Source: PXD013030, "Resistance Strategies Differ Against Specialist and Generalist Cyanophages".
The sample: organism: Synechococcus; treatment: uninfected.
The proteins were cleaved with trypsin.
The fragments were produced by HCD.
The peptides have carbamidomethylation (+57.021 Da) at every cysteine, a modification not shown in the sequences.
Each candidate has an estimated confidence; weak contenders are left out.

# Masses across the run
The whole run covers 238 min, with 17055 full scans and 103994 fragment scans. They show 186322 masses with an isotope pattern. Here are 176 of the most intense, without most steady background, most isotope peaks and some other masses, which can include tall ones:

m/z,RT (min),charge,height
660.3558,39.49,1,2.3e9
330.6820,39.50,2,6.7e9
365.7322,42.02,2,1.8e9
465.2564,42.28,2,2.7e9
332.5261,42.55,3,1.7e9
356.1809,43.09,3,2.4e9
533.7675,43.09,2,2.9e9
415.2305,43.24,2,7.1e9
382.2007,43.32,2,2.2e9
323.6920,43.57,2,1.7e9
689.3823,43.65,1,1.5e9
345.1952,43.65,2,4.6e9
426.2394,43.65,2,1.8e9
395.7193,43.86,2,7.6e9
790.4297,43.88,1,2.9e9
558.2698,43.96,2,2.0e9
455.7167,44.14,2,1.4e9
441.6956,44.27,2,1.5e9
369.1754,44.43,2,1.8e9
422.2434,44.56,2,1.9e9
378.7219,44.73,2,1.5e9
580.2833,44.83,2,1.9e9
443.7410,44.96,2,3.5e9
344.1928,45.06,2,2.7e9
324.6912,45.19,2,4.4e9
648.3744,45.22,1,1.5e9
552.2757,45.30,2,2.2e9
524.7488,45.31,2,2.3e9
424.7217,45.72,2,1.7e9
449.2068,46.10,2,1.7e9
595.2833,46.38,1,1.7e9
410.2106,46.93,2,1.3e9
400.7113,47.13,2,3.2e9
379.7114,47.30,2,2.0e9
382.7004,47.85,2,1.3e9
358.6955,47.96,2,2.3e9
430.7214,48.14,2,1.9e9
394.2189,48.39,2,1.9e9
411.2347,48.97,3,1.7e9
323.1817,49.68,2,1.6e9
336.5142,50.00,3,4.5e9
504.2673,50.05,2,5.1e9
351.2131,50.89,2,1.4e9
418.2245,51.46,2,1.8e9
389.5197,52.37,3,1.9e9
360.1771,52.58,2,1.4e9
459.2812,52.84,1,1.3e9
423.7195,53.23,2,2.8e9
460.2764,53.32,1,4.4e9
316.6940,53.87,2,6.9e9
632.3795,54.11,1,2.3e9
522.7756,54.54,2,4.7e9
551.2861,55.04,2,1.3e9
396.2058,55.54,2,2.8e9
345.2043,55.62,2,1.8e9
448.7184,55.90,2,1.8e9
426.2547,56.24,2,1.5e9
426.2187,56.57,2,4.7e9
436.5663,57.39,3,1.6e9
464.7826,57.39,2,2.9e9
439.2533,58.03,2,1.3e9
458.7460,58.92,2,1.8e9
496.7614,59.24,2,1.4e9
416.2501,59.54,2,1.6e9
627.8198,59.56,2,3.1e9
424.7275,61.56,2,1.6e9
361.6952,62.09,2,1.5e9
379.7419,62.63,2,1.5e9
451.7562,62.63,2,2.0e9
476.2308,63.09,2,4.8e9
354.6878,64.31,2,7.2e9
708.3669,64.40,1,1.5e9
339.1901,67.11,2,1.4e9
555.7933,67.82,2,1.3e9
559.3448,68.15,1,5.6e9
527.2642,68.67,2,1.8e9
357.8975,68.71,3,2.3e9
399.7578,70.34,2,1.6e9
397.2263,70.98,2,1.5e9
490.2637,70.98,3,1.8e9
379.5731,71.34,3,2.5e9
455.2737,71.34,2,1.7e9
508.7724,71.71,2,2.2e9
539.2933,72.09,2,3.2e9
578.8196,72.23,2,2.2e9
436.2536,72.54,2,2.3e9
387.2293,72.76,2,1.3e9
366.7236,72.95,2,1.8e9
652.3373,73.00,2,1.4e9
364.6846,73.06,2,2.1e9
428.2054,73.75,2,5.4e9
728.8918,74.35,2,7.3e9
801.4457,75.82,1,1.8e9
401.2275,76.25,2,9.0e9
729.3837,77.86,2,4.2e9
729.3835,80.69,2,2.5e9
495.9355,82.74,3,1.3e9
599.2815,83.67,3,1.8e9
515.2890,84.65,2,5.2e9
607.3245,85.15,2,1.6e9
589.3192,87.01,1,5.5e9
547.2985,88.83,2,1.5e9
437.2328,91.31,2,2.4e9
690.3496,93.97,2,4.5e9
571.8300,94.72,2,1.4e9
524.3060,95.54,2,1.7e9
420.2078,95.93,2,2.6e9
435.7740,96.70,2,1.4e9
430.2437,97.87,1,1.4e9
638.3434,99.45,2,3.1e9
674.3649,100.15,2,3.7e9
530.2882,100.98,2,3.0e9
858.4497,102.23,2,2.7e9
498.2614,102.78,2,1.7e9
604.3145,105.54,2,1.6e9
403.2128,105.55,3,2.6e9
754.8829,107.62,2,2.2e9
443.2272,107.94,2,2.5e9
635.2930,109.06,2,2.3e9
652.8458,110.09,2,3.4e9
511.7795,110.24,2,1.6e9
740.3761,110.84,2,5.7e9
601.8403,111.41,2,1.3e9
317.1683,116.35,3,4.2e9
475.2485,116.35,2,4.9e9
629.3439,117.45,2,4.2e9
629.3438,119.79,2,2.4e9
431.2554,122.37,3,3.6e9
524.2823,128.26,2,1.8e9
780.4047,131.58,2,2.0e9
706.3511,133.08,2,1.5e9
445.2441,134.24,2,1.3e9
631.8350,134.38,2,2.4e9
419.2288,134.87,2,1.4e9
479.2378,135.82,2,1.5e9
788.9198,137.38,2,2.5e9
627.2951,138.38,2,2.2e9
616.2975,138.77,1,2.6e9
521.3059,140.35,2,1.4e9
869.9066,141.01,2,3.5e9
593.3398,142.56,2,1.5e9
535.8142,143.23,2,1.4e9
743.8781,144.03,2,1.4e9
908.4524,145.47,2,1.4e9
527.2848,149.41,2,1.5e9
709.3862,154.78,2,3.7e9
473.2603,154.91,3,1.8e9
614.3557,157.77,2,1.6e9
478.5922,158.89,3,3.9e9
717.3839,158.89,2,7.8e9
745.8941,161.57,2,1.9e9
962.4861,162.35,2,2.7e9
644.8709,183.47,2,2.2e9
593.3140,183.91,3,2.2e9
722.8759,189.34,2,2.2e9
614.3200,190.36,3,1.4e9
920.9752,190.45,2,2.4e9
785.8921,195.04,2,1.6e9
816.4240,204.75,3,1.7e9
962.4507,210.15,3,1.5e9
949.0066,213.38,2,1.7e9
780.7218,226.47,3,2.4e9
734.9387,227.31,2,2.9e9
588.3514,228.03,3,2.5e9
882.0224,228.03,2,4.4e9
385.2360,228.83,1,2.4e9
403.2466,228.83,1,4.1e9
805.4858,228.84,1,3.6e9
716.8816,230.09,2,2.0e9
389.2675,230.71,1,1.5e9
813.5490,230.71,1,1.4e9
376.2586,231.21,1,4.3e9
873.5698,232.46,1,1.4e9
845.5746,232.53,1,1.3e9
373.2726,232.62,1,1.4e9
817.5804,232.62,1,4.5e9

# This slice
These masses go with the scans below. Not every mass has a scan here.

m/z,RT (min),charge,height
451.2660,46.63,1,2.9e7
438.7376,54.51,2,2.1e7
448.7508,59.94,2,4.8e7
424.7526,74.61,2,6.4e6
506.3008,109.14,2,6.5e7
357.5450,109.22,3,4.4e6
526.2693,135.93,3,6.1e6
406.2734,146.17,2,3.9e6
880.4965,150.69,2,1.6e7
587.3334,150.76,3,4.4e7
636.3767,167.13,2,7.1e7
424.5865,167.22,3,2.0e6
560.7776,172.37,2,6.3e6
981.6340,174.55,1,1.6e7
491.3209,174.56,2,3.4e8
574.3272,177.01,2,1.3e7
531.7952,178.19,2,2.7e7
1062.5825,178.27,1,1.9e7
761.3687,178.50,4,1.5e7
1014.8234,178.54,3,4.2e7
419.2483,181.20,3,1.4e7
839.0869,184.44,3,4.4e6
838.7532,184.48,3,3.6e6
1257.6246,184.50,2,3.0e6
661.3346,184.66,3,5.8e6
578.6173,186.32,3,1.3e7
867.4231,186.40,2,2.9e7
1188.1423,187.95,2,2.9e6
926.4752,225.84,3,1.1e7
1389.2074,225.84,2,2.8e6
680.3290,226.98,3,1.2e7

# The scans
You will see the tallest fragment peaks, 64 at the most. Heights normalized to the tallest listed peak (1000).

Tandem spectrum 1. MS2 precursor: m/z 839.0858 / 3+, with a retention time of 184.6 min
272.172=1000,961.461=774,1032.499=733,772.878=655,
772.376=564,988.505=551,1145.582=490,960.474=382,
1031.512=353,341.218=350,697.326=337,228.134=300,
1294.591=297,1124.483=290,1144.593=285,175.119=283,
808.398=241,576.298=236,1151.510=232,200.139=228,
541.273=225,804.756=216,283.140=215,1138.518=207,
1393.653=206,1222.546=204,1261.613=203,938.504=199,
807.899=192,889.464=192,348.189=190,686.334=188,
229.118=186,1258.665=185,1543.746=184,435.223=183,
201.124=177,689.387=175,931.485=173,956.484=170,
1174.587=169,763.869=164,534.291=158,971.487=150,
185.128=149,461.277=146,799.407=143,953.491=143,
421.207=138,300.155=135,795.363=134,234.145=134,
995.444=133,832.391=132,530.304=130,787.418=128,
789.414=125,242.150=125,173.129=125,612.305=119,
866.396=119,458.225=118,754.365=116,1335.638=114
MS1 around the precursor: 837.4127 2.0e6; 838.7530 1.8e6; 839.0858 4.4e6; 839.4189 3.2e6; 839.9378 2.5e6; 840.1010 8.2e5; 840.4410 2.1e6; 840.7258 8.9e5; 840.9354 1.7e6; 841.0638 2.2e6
Peak annotations: 201.124 = a2, 229.118 = b2, 234.145 = y2, 283.140 = int. PGQ, 300.155 = b3, 348.189 = y3, 458.225 = b5, 461.277 = y4, 576.298 = y5, 686.334 = b7, 689.387 = y6, 763.869 = y14-NH3²⁺, 772.376 = y14²⁺, 772.878 = y14²⁺ M+1, 807.899 = y15²⁺, 808.398 = y15²⁺ M+1, 931.485 = y8, 953.491 = b10-H2O, 988.505 = y9, 1174.587 = y10, 1261.613 = y11, 1543.746 = y14
Best match: LDASAVELTAPGQSWGNQLDLNSK picked at isotope +1
P(correct): 99%

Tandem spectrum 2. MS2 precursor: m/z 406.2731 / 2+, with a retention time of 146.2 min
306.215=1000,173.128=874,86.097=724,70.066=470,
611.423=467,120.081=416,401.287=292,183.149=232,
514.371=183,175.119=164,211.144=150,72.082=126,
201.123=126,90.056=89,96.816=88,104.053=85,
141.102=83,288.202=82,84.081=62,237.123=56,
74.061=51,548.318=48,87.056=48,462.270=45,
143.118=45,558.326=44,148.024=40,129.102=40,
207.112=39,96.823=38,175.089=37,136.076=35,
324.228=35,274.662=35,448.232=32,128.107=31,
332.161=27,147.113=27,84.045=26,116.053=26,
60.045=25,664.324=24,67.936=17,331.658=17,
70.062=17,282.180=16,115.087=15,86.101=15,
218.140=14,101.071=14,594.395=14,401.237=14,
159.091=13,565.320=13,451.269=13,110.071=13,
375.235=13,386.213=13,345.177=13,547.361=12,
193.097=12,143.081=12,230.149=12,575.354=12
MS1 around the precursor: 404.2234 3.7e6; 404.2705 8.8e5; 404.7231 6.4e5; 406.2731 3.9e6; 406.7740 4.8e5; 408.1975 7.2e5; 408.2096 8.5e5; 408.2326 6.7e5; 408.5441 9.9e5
Peak annotations: 60.045 = a1, 70.066 = P immonium, 86.097 = L/I immonium, 173.128 = a2, 175.119 = y1, 183.149 = int. IP-CO, 201.123 = b2, 211.144 = int. IP, 288.202 = y2, 306.215 = y5²⁺, 324.228 = int. IPL, 401.287 = y3, 514.371 = y4, 594.395 = y5-NH3, 611.423 = y5
Best match: SIPLLLR
P(correct): 95%

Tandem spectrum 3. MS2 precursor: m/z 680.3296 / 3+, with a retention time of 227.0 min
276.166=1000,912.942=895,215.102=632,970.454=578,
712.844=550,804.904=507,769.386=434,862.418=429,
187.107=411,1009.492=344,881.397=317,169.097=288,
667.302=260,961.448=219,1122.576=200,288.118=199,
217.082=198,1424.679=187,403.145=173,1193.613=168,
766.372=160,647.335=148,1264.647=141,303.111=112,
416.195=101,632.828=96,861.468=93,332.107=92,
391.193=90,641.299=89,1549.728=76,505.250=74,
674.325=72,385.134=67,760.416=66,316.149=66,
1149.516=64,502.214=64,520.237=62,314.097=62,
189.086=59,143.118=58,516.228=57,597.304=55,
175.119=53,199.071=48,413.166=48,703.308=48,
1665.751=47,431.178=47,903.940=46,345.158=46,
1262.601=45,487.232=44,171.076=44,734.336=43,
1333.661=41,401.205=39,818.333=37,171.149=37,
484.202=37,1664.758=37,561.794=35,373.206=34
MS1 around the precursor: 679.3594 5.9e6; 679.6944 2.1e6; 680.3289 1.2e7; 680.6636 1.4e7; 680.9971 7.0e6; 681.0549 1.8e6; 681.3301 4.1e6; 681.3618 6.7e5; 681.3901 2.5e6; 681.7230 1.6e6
Peak annotations: 175.119 = y1, 187.107 = a2, 189.086 = int. DT-CO, 199.071 = int. DT-H2O, 215.102 = b2, 217.082 = int. DT, 276.166 = y2, 288.118 = int. TDA, 303.111 = int. CAA, 314.097 = int. DTD-H2O, 316.149 = b3, 332.107 = int. DTD, 345.158 = int. AIC, 391.193 = y3, 401.205 = int. TDAI, 403.145 = int. DTDA, 413.166 = b4-H2O, 416.195 = int. AICA, 431.178 = b4, 484.202 = b5-H2O, 502.214 = b5, 505.250 = y8²⁺, 520.237 = y4, 561.794 = y9²⁺, 632.828 = y11²⁺, 667.302 = y5, 674.325 = precursor-H2O³⁺, 712.844 = y12²⁺, 766.372 = y6, 769.386 = y13²⁺, 804.904 = y14²⁺, 862.418 = y15²⁺, 881.397 = y7, 903.940 = y16-H2O²⁺, 912.942 = y16²⁺, 961.448 = y17-H2O²⁺, 970.454 = y17²⁺, 1009.492 = y8, 1122.576 = y9, 1193.613 = y10, 1264.647 = y11, 1424.679 = y12
Best match: VDTDAICAAIKDVFEDTR
P(correct): 99%

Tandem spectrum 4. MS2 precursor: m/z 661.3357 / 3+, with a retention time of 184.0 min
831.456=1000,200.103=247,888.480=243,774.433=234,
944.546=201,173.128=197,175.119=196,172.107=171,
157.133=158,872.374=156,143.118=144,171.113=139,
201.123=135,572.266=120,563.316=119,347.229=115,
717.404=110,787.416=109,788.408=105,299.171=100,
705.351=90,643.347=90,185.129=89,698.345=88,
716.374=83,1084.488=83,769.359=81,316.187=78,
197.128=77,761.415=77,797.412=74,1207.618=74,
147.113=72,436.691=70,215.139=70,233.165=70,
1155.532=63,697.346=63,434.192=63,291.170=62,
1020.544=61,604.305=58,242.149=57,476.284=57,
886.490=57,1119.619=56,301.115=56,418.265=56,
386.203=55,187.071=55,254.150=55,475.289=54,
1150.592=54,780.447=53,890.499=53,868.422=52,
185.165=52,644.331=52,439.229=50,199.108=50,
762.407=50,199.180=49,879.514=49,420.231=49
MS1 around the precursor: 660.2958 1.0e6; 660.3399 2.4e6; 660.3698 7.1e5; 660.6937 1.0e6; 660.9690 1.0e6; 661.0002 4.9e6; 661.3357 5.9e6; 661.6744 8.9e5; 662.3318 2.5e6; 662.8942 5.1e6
Peak annotations: none
Best match: no reliable match

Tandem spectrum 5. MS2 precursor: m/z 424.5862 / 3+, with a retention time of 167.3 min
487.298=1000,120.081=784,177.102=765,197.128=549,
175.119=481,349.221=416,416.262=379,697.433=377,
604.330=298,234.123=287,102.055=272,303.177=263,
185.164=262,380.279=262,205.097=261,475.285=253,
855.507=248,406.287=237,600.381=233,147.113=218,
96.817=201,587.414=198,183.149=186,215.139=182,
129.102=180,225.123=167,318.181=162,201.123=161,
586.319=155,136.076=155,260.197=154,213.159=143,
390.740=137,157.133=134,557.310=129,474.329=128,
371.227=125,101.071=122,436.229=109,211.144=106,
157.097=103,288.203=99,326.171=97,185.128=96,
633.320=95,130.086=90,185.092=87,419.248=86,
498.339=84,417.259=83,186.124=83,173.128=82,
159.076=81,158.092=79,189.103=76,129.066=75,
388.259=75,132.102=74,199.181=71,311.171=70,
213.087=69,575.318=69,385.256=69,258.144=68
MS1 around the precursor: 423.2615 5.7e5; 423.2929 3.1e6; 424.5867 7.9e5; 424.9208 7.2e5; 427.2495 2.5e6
Peak annotations: 101.071 = Q immonium, 120.081 = F immonium, 129.102 = int. VG-CO, 157.097 = int. VG, 157.133 = int. LA-CO, 158.092 = y1-NH3, 159.076 = int. GT, 175.119 = y1, 177.102 = a2, 183.149 = int. PL-CO, 185.128 = int. LA, 185.164 = int. IV-CO, 205.097 = b2, 211.144 = int. PL, 213.159 = int. IV, 258.144 = int. VGT, 303.177 = y2, 318.181 = b3, 349.221 = y6²⁺, 371.227 = int. IVGT, 390.740 = y7-H2O²⁺, 416.262 = y3, 419.248 = y8-H2O²⁺, 487.298 = y4, 557.310 = b6-H2O, 575.318 = b6, 600.381 = y5, 697.433 = y6, 855.507 = y8
Best match: GFIVGTPLALQR
P(correct): 99%

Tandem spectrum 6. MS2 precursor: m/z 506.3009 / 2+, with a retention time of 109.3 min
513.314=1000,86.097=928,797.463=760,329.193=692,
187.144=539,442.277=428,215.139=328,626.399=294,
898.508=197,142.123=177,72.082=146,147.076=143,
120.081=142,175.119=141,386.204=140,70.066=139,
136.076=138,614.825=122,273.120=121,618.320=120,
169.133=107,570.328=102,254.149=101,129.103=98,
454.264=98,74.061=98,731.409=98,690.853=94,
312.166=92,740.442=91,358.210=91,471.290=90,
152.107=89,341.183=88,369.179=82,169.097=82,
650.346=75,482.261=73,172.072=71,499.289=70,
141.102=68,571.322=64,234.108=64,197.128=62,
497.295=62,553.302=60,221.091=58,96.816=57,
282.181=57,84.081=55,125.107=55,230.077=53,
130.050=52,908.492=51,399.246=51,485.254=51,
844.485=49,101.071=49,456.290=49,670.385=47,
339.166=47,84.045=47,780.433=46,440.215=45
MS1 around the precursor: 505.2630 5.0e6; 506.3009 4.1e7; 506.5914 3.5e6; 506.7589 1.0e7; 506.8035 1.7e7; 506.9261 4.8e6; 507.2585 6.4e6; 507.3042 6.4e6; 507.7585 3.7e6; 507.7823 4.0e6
Peak annotations: 70.066 = P immonium, 74.061 = T immonium, 86.097 = L/I immonium, 172.072 = int. GN, 175.119 = y1, 187.144 = a2, 197.128 = b2-H2O, 215.139 = b2, 254.149 = b3-H2O, 273.120 = int. TGN, 282.181 = int. ALP, 312.166 = y3-NH3, 329.193 = y3, 358.210 = a4, 369.179 = b4-NH3, 386.204 = b4, 442.277 = y4, 471.290 = a5, 482.261 = b5-NH3, 497.295 = precursor-H2O²⁺, 499.289 = b5, 513.314 = y5, 553.302 = b6-NH3, 570.328 = b6, 626.399 = y6, 740.442 = y7, 780.433 = y8-NH3, 797.463 = y8, 898.508 = y9
Best match: LTGNLALPGR
P(correct): 99%

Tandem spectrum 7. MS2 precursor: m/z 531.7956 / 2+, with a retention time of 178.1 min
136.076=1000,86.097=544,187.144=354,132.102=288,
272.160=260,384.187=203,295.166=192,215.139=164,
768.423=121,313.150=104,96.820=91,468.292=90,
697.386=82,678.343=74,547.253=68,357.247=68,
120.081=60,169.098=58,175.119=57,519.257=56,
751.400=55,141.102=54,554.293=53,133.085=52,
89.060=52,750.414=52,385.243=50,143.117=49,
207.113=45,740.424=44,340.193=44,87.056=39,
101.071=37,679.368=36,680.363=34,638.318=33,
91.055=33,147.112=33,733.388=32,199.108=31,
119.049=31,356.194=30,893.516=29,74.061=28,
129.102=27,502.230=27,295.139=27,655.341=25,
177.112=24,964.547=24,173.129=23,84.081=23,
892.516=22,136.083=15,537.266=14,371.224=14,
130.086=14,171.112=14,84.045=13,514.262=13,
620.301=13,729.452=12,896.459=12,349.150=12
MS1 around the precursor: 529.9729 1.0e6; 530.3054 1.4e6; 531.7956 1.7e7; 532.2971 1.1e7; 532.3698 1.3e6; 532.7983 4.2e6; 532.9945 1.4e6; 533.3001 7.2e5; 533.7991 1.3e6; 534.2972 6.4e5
Peak annotations: 74.061 = a1, 86.097 = L/I immonium, 87.056 = N immonium, 132.102 = y1, 136.076 = Y immonium, 143.117 = int. LG-CO, 171.112 = int. LG, 187.144 = a2, 199.108 = int. PT, 215.139 = b2, 272.160 = b3, 295.139 = int. PTN-H2O, 295.166 = y2, 313.150 = int. PTN, 349.150 = int. NAY, 357.247 = a4, 384.187 = int. PTNA, 385.243 = b4, 547.253 = int. PTNAY, 678.343 = y6, 680.363 = b7-NH3, 697.386 = b7, 740.424 = a8, 750.414 = b8-H2O, 751.400 = b8-NH3, 768.423 = b8
Best match: TLGLPTNAYI
P(correct): 99%

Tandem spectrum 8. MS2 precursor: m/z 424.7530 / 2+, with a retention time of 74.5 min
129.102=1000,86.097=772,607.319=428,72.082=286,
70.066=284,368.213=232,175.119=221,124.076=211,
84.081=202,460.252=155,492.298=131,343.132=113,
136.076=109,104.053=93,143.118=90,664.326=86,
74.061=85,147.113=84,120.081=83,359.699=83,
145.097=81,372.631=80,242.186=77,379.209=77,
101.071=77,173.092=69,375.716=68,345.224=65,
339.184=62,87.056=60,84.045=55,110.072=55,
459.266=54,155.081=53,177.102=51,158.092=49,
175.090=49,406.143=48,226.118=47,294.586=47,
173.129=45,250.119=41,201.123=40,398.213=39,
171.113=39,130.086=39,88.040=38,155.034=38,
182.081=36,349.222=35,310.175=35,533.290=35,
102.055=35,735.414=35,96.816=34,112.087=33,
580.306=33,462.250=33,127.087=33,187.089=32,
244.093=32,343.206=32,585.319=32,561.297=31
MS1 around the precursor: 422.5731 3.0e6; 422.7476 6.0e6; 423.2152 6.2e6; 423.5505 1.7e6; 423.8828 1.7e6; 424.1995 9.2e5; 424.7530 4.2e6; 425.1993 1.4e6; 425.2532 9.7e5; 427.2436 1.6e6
Peak annotations: 84.081 = K-NH3 immonium, 86.097 = L/I immonium, 88.040 = D immonium, 112.087 = R-NH3 immonium, 120.081 = F immonium, 158.092 = y1-NH3, 175.119 = y1, 242.186 = b2, 359.699 = y6-NH3²⁺, 368.213 = y6²⁺, 379.209 = y3, 492.298 = y4, 607.319 = y5, 735.414 = y6
Best match: LKDLGFR
P(correct): 99%

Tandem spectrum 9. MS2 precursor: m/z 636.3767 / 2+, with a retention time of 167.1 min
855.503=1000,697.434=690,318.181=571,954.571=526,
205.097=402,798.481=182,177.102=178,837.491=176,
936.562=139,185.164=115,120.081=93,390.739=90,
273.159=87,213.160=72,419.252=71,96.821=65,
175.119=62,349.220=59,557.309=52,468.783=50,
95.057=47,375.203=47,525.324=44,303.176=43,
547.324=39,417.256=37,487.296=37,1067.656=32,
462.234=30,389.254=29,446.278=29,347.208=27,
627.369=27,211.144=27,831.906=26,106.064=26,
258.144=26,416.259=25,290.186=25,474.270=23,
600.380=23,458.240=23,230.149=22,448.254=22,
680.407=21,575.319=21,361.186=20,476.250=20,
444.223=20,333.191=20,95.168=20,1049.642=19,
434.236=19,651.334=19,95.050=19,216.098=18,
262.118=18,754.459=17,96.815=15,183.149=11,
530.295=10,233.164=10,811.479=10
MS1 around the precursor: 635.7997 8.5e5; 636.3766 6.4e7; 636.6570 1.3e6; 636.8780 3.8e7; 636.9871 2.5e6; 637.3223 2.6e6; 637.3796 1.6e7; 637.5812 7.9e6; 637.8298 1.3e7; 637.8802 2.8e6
Same neutral mass as scan 5, in a different charge state and at about the same time. The peaks in common include scan 5's y1, y2, y3, y4, y5, y6, y6²⁺ and y8.
Peak annotations: 120.081 = F immonium, 175.119 = y1, 177.102 = a2, 183.149 = int. PL-CO, 185.164 = int. IV-CO, 205.097 = b2, 211.144 = int. PL, 213.160 = int. IV, 258.144 = int. VGT, 290.186 = a3, 303.176 = y2, 318.181 = b3, 349.220 = y6²⁺, 390.739 = y7-H2O²⁺, 416.259 = y3, 419.252 = y8-H2O²⁺, 446.278 = a5, 468.783 = y9-H2O²⁺, 474.270 = b5, 487.296 = y4, 525.324 = y10-H2O²⁺, 547.324 = a6, 557.309 = b6-H2O, 575.319 = b6, 600.380 = y5, 627.369 = precursor-H2O²⁺, 680.407 = y6-NH3, 697.434 = y6, 798.481 = y7, 837.491 = y8-H2O, 855.503 = y8, 936.562 = y9-H2O, 954.571 = y9, 1049.642 = y10-H2O, 1067.656 = y10
Best match: GFIVGTPLALQR
P(correct): 99%

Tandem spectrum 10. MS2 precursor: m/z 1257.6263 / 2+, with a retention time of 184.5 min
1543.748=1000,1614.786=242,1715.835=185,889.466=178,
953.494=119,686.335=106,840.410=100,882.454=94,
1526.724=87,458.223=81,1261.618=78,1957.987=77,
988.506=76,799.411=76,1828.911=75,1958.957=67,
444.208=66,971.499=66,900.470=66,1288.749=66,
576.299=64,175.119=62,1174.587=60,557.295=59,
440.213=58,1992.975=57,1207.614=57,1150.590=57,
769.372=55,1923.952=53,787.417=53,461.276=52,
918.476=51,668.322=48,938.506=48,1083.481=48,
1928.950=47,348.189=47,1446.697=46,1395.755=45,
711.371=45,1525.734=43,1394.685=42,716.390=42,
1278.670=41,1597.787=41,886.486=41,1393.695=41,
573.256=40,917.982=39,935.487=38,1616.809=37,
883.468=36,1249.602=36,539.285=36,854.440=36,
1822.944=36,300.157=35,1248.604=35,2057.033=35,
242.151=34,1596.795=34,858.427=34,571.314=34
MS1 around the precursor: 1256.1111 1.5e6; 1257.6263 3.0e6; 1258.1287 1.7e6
Peak annotations: 242.151 = int. QL, 300.157 = b3, 348.189 = y3, 440.213 = b5-H2O, 458.223 = b5, 461.276 = y4, 539.285 = b6-H2O, 557.295 = b6, 576.299 = y5, 668.322 = b7-H2O, 686.335 = b7, 799.411 = b8, 858.427 = y16²⁺, 882.454 = b9-H2O, 900.470 = b9, 953.494 = b10-H2O, 971.499 = b10, 988.506 = y9, 1174.587 = y10, 1248.604 = precursor-H2O²⁺, 1261.618 = y11, 1446.697 = y13, 1525.734 = y14-H2O, 1526.724 = b15, 1543.748 = y14, 1596.795 = y15-H2O, 1597.787 = y15-NH3, 1614.786 = y15, 1715.835 = y16, 1828.911 = y17, 1957.987 = y18, 2057.033 = y19
Best match: LDASAVELTAPGQSWGNQLDLNSK
P(correct): 99%

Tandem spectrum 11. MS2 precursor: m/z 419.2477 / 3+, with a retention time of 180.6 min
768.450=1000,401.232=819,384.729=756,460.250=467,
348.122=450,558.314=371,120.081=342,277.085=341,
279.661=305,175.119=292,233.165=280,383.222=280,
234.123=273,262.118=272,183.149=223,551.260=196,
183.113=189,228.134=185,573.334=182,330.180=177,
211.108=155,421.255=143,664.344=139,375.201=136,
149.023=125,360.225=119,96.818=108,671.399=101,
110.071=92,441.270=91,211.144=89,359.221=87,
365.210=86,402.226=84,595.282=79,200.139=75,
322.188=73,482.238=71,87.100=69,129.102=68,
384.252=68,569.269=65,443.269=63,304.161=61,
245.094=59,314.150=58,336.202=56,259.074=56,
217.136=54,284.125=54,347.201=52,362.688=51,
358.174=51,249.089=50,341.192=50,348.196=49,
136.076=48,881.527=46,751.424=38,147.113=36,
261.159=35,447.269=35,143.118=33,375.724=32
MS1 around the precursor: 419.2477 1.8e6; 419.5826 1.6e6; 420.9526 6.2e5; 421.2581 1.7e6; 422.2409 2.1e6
Peak annotations: 110.071 = H immonium, 120.081 = F immonium, 175.119 = y1, 183.149 = int. IP-CO, 200.139 = a2, 211.108 = b2-NH3, 211.144 = int. IP, 228.134 = b2, 233.165 = int. FI-CO, 234.123 = int. NF-CO, 261.159 = int. FI, 262.118 = int. NF, 279.661 = y4²⁺, 322.188 = y2, 336.202 = y5²⁺, 358.174 = b3-NH3, 375.201 = b3, 384.729 = y6²⁺, 421.255 = y3, 441.270 = y7²⁺, 447.269 = int. PIHV, 558.314 = y4, 671.399 = y5, 751.424 = y6-NH3, 768.450 = y6, 881.527 = y7
Best match: LNFIPIHVFR
P(correct): 99%

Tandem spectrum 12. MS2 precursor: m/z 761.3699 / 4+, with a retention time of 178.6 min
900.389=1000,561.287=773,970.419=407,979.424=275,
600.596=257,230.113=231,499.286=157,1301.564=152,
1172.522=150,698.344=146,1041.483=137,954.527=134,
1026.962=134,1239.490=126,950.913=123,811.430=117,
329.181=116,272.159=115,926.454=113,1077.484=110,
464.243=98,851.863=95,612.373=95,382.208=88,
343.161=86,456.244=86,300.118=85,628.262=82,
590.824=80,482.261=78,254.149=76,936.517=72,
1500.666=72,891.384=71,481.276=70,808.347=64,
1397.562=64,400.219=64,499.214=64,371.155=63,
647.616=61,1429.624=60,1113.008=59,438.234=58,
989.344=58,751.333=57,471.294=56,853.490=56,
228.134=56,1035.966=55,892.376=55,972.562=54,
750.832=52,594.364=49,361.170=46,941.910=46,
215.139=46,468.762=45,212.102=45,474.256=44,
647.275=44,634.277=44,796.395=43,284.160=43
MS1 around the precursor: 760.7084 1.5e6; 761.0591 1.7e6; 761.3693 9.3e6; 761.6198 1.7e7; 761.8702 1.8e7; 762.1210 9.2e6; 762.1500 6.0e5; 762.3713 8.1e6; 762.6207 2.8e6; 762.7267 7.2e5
Peak annotations: 212.102 = int. TQ-H2O, 215.139 = int. LT, 228.134 = int. QV, 230.113 = int. TQ, 254.149 = b3-H2O, 272.159 = b3, 300.118 = int. PSD, 329.181 = int. TQV, 343.161 = int. GTPS, 361.170 = int. STAT, 371.155 = int. PSDA, 382.208 = b4-H2O, 400.219 = b4, 471.294 = a5, 481.276 = b5-H2O, 482.261 = b5-NH3, 499.214 = int. PSDAQ, 499.286 = b5, 561.287 = y5, 594.364 = b6-H2O, 600.596 = y16³⁺, 612.373 = b6, 634.277 = y17³⁺, 698.344 = y6, 750.832 = y13²⁺, 751.333 = y13²⁺ M+1, 808.347 = y14²⁺, 811.430 = y7, 851.863 = y15²⁺, 891.384 = y16-H2O²⁺, 900.389 = y16²⁺, 926.454 = y8, 941.910 = y17-H2O²⁺, 950.913 = y17²⁺, 954.527 = b10-H2O, 970.419 = y18-H2O²⁺, 979.424 = y18²⁺, 1026.962 = y19-H2O²⁺, 1035.966 = y19²⁺, 1041.483 = y9, 1077.484 = y20-H2O²⁺, 1113.008 = y21-H2O²⁺, 1172.522 = y10, 1301.564 = y11, 1429.624 = y12, 1500.666 = y13
Best match: GLTQVLSTATLGTPSDAQEMDDLHPSTEK
P(correct): 99%

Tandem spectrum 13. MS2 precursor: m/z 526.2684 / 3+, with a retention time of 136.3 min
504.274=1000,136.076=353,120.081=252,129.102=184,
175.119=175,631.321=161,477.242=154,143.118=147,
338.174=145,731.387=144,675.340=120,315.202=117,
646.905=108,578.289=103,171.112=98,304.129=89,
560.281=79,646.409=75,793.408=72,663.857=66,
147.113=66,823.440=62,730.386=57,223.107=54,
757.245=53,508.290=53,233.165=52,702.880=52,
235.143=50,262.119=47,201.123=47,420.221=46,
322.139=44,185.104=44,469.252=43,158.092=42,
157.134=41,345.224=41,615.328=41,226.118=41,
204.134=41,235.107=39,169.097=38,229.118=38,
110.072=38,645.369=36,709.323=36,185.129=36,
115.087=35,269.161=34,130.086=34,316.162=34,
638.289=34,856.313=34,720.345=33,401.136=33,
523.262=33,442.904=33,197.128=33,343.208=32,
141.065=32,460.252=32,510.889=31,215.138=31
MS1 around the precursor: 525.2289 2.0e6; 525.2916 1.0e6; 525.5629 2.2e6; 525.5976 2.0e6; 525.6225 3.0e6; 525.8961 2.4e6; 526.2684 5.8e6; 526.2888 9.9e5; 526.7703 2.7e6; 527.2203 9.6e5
Peak annotations: none
Best match: unknown

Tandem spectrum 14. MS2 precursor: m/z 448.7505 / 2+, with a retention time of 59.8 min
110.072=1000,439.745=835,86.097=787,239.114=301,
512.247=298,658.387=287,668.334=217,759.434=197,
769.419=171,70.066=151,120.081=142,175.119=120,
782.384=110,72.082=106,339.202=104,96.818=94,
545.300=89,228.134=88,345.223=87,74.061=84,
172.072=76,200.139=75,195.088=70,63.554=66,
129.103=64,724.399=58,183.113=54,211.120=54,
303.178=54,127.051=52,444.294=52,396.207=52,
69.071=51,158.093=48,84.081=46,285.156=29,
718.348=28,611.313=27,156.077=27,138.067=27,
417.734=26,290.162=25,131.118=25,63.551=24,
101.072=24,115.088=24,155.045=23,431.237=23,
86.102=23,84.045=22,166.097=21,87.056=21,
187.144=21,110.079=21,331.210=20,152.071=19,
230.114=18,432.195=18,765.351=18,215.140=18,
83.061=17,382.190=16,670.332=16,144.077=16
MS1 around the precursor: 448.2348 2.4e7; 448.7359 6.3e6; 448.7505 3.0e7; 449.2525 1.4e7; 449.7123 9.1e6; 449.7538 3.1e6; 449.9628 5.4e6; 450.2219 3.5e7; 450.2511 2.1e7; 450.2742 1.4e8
Peak annotations: 74.061 = T immonium, 84.045 = E-H2O immonium, 86.097 = L/I immonium, 110.072 = H immonium, 158.093 = y1-NH3, 175.119 = y1, 187.144 = int. TL-CO, 211.120 = a2, 215.140 = int. TL, 239.114 = b2, 345.223 = y3, 439.745 = precursor-H2O²⁺, 545.300 = y5, 658.387 = y6, 759.434 = y7
Best match: HTLAEIGR
P(correct): 98%
Further peaks fit a co-eluting peptide: INGVSYSR (2+, m/z 448.23): 228.134 = b2, 285.156 = b3, 512.247 = y4, 611.313 = y5, 668.334 = y6

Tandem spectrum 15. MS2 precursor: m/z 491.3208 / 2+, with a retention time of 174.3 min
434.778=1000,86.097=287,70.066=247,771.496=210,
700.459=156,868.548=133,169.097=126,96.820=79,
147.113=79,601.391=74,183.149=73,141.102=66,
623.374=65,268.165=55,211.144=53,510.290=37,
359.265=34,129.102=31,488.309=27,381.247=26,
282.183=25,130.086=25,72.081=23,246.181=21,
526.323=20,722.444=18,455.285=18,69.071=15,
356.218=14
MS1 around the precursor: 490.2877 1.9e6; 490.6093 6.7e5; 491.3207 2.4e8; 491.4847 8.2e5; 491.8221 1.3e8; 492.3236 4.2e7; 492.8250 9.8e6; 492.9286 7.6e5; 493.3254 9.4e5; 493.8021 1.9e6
Peak annotations: 70.066 = P immonium, 72.081 = V immonium, 86.097 = L/I immonium, 129.102 = y1-H2O, 130.086 = y1-NH3, 141.102 = int. PA-CO, 147.113 = y1, 169.097 = int. PA, 183.149 = a2, 211.144 = b2, 246.181 = y2, 268.165 = int. PAV, 282.183 = b3, 356.218 = int. LEL, 359.265 = y3, 381.247 = b4, 434.778 = y8²⁺, 455.285 = int. VLEL, 488.309 = y4, 510.290 = int. PAVLE, 601.391 = y5, 623.374 = b6, 700.459 = y6, 771.496 = y7, 868.548 = y8
Best match: IPAVLELVK
P(correct): 99%

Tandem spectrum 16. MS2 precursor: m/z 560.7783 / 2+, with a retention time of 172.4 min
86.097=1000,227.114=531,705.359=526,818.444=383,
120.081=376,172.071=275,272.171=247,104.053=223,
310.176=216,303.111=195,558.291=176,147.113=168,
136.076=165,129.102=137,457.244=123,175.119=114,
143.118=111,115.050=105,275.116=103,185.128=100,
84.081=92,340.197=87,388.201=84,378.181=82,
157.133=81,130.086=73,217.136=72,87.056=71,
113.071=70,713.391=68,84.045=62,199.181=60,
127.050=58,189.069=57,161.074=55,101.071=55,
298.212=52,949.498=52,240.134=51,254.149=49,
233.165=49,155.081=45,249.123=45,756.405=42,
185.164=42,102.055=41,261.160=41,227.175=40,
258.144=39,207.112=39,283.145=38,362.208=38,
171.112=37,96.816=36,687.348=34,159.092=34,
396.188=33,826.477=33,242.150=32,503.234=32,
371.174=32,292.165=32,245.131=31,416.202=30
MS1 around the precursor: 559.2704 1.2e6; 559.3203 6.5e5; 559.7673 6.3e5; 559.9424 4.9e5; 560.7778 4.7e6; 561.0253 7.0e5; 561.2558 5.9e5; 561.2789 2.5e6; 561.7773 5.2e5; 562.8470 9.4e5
Peak annotations: 84.081 = K-NH3 immonium, 86.097 = L/I immonium, 87.056 = a2, 104.053 = M immonium, 115.050 = b2, 120.081 = F immonium, 129.102 = y1-H2O, 130.086 = y1-NH3, 136.076 = Y immonium, 147.113 = y1, 161.074 = int. GM-CO, 172.071 = b3, 189.069 = int. GM, 217.136 = int. MI-CO, 233.165 = int. IF-CO, 245.131 = int. MI, 249.123 = int. FT, 261.160 = int. IF, 275.116 = a4, 292.165 = y2-H2O, 303.111 = b4, 310.176 = y2, 362.208 = int. IFT, 378.181 = int. FTF-H2O, 396.188 = int. FTF, 457.244 = y3, 558.291 = y4, 687.348 = y5-H2O, 705.359 = y5, 818.444 = y6
Best match: GGGMIFTFYK
P(correct): 99%

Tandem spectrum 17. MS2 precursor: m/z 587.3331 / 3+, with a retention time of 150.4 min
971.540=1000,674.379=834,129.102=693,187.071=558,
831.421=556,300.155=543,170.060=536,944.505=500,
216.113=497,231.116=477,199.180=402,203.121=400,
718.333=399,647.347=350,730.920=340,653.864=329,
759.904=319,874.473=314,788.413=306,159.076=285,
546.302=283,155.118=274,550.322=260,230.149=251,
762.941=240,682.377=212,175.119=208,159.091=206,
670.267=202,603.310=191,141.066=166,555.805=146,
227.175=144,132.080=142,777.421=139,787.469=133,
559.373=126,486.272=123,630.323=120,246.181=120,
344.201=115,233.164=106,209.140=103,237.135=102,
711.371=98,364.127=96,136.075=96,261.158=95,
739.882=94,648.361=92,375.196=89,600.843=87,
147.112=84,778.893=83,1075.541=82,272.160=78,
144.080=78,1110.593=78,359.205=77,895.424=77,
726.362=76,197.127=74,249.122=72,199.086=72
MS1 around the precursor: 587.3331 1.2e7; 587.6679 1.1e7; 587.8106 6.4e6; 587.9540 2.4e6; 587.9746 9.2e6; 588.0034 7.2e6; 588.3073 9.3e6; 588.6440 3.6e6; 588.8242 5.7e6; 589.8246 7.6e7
Peak annotations: 129.102 = y1-H2O, 147.112 = y1, 159.076 = a2, 187.071 = b2, 246.181 = y2, 272.160 = a3, 300.155 = b3, 486.272 = y9²⁺, 550.322 = y10²⁺, 600.843 = y11²⁺, 674.379 = y12²⁺, 730.920 = y13²⁺, 787.469 = y14²⁺, 971.540 = y9
Best match: GELIFTKPETGELVVK
P(correct): 99%
Further peaks fit a co-eluting peptide: VMIIDLDAER (2+, m/z 587.81): 175.119 = y1, 231.116 = b2, 344.201 = b3, 375.196 = y3, 603.310 = y5, 718.333 = y6, 831.421 = y7, 944.505 = y8, 1075.541 = y9

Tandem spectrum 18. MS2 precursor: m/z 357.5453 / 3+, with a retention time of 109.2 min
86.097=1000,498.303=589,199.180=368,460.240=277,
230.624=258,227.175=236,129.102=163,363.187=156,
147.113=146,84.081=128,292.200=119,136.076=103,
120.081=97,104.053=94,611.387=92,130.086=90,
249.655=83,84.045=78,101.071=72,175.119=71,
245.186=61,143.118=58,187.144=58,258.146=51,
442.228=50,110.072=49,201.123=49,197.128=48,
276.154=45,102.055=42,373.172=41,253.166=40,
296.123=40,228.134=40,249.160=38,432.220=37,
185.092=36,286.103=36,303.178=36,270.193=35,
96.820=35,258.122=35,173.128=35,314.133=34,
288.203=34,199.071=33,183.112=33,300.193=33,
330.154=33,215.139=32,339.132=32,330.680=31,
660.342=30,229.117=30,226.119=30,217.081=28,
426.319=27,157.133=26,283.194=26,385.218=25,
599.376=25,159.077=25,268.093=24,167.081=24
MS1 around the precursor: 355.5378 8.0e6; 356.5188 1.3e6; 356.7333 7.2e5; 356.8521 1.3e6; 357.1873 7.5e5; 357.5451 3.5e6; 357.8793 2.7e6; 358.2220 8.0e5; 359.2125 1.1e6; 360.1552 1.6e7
Peak annotations: 84.045 = E-H2O immonium, 84.081 = K-NH3 immonium, 86.097 = L/I immonium, 102.055 = E immonium, 129.102 = y1-H2O, 130.086 = y1-NH3, 147.113 = y1, 167.081 = int. PS-H2O, 185.092 = int. PS, 199.071 = int. SE-H2O, 201.123 = int. LD-CO, 217.081 = int. SE, 229.117 = int. LD, 230.624 = y4²⁺, 249.655 = b4²⁺, 253.166 = b2-NH3, 258.146 = y2-H2O, 270.193 = b2, 276.154 = y2, 296.123 = int. PSE-H2O, 314.133 = int. PSE, 363.187 = y3, 385.218 = int. RLD, 442.228 = y4-H2O, 460.240 = y4, 498.303 = b4, 611.387 = b5
Best match: LRLDLPSEK
P(correct): 99%

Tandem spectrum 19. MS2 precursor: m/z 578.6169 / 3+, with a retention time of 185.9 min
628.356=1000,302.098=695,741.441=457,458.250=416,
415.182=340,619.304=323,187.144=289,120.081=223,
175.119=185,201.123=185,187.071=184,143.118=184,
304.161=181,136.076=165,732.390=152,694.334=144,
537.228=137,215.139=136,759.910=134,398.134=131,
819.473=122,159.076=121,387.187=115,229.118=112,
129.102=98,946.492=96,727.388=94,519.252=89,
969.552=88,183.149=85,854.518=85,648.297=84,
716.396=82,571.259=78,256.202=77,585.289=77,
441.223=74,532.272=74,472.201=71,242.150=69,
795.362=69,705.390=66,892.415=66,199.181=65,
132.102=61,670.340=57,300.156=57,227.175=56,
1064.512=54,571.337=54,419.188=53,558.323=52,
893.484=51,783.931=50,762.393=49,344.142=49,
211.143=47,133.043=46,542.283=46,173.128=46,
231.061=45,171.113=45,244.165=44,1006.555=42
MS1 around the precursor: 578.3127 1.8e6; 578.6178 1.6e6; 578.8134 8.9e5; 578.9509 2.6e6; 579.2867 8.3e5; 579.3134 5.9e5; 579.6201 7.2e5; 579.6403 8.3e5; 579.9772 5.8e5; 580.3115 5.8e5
Peak annotations: 133.043 = C(cam) immonium, 175.119 = y1, 231.061 = b2, 304.161 = y2, 344.142 = b3, 419.188 = y3, 472.201 = b4, 532.272 = y4, 619.304 = y5, 670.340 = b6, 732.390 = y6, 892.415 = y7, 1064.512 = y9
Best match: DDLQVVATCLSLDER
P(correct): 99%

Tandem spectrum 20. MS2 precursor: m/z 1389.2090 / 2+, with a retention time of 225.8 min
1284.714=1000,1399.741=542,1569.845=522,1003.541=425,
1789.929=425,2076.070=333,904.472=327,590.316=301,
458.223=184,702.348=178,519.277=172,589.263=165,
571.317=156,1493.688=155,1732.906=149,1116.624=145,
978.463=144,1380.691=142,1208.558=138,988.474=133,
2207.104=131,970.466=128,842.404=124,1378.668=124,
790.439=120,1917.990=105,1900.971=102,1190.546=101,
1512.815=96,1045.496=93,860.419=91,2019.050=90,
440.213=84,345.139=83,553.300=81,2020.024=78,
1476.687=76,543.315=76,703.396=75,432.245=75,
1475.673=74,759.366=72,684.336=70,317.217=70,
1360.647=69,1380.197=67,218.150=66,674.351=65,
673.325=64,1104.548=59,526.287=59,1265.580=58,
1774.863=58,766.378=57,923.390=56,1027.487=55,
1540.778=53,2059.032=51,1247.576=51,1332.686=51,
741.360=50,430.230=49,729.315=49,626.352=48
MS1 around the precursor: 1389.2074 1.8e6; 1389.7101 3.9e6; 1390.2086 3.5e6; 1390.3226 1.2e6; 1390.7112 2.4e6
Peak annotations: 218.150 = y2, 317.217 = y3, 345.139 = int. SGEA, 430.230 = a5, 432.245 = y4, 440.213 = b5-H2O, 458.223 = b5, 519.277 = y5, 553.300 = b6-H2O, 590.316 = y6, 674.351 = a7, 684.336 = b7-H2O, 702.348 = b7, 703.396 = y7, 741.360 = b8-H2O, 759.366 = b8, 790.439 = y8, 842.404 = b9-H2O, 860.419 = b9, 904.472 = y9, 970.466 = b10-H2O, 988.474 = b10, 1003.541 = y10, 1027.487 = b11-H2O, 1045.496 = b11, 1116.624 = y11, 1190.546 = b12-H2O, 1208.558 = b12, 1247.576 = b13-H2O, 1265.580 = b13, 1284.714 = y13, 1360.647 = b14-H2O, 1378.668 = b14, 1380.197 = precursor-H2O²⁺, 1380.691 = precursor-NH3²⁺, 1399.741 = y14, 1475.673 = b15-H2O, 1476.687 = b15-H2O M+1, 1493.688 = b15, 1512.815 = y15, 1569.845 = y16, 1732.906 = y17, 1774.863 = b18, 1789.929 = y18, 1900.971 = y19-NH3, 1917.990 = y19, 2019.050 = y20, 2059.032 = y21-NH3, 2076.070 = y21, 2207.104 = y22
Best match: LSGEALMGTQGYGIDPAIVNSIASDVAK
P(correct): 98%

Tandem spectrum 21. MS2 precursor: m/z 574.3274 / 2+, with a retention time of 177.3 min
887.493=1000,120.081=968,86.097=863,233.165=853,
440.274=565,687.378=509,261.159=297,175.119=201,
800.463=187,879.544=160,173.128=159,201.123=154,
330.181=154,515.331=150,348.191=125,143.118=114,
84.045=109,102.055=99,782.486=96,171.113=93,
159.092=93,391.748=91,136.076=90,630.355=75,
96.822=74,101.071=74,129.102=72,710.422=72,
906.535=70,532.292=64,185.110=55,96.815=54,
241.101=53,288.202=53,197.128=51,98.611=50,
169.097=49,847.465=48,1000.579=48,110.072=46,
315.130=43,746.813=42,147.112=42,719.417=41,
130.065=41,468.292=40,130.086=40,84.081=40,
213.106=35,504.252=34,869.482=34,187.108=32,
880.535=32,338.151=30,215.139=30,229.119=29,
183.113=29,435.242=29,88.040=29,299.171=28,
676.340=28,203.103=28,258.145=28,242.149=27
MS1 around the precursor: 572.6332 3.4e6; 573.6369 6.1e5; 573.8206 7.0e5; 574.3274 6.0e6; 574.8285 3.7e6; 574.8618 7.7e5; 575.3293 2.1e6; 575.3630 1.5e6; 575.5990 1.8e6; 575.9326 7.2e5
Peak annotations: 86.097 = L/I immonium, 88.040 = D immonium, 120.081 = F immonium, 143.118 = int. LG-CO, 171.113 = int. LG, 173.128 = int. LS-CO, 175.119 = y1, 183.113 = int. LS-H2O, 201.123 = int. LS, 233.165 = a2, 258.145 = int. SLG, 261.159 = b2, 288.202 = y2, 330.181 = b3-H2O, 348.191 = b3, 435.242 = y8-H2O²⁺, 515.331 = y4, 630.355 = y5, 687.378 = y6, 800.463 = y7, 869.482 = y8-H2O, 887.493 = y8, 1000.579 = y9
Best match: FLSLGDNLLR
P(correct): 99%

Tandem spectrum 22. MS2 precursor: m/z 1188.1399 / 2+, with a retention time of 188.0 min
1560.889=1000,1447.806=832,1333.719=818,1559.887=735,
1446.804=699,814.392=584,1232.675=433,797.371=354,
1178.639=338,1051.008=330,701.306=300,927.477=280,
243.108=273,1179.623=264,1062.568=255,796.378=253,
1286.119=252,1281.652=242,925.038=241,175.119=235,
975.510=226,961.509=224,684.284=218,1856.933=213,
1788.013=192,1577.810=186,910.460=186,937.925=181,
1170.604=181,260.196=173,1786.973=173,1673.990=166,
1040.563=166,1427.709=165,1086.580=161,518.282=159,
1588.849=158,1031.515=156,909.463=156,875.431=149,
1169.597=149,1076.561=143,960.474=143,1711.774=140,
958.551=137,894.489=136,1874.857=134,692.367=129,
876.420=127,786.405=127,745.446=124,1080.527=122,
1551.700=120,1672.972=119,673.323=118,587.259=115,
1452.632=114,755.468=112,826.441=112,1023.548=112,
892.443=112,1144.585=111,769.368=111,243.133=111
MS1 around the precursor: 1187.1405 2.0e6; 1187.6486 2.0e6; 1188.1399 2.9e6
Peak annotations: 243.108 = int. QN, 243.133 = int. EL, 260.196 = y2, 518.282 = y4, 684.284 = b6-NH3, 701.306 = b6, 745.446 = y6, 796.378 = b7-H2O, 797.371 = b7-NH3, 814.392 = b7, 909.463 = b8-H2O, 910.460 = b8-H2O M+1, 927.477 = b8, 1040.563 = b9, 1062.568 = y9, 1232.675 = y11, 1333.719 = y12, 1446.804 = y13, 1447.806 = y13 M+1, 1559.887 = y14, 1560.889 = y14 M+1, 1672.972 = y15
Best match: LTEDQNIIITGLTSEKVEELK picked at isotope +2
P(correct): 98%

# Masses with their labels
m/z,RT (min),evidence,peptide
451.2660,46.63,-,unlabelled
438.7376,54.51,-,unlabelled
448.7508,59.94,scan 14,HTLAEIGR
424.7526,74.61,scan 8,LKDLGFR
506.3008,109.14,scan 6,LTGNLALPGR
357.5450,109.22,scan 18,LRLDLPSEK
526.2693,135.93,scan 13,unlabelled
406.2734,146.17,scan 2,SIPLLLR
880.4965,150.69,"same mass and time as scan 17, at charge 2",GELIFTKPETGELVVK
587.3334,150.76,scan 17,GELIFTKPETGELVVK
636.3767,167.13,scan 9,GFIVGTPLALQR
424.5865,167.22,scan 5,GFIVGTPLALQR
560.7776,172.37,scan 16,GGGMIFTFYK
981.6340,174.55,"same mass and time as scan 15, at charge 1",IPAVLELVK
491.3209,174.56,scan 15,IPAVLELVK
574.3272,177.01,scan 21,FLSLGDNLLR
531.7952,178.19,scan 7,TLGLPTNAYI
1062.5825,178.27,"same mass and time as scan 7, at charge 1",TLGLPTNAYI
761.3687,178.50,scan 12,GLTQVLSTATLGTPSDAQEMDDLHPSTEK
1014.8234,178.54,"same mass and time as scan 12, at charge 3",GLTQVLSTATLGTPSDAQEMDDLHPSTEK
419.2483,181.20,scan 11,LNFIPIHVFR
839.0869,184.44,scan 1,LDASAVELTAPGQSWGNQLDLNSK picked at isotope +1
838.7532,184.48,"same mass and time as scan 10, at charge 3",LDASAVELTAPGQSWGNQLDLNSK
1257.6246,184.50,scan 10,LDASAVELTAPGQSWGNQLDLNSK
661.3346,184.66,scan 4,unlabelled
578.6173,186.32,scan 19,DDLQVVATCLSLDER
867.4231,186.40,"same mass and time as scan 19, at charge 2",DDLQVVATCLSLDER
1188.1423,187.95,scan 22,LTEDQNIIITGLTSEKVEELK picked at isotope +2
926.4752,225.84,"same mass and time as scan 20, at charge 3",LSGEALMGTQGYGIDPAIVNSIASDVAK
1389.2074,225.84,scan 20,LSGEALMGTQGYGIDPAIVNSIASDVAK
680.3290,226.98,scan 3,VDTDAICAAIKDVFEDTR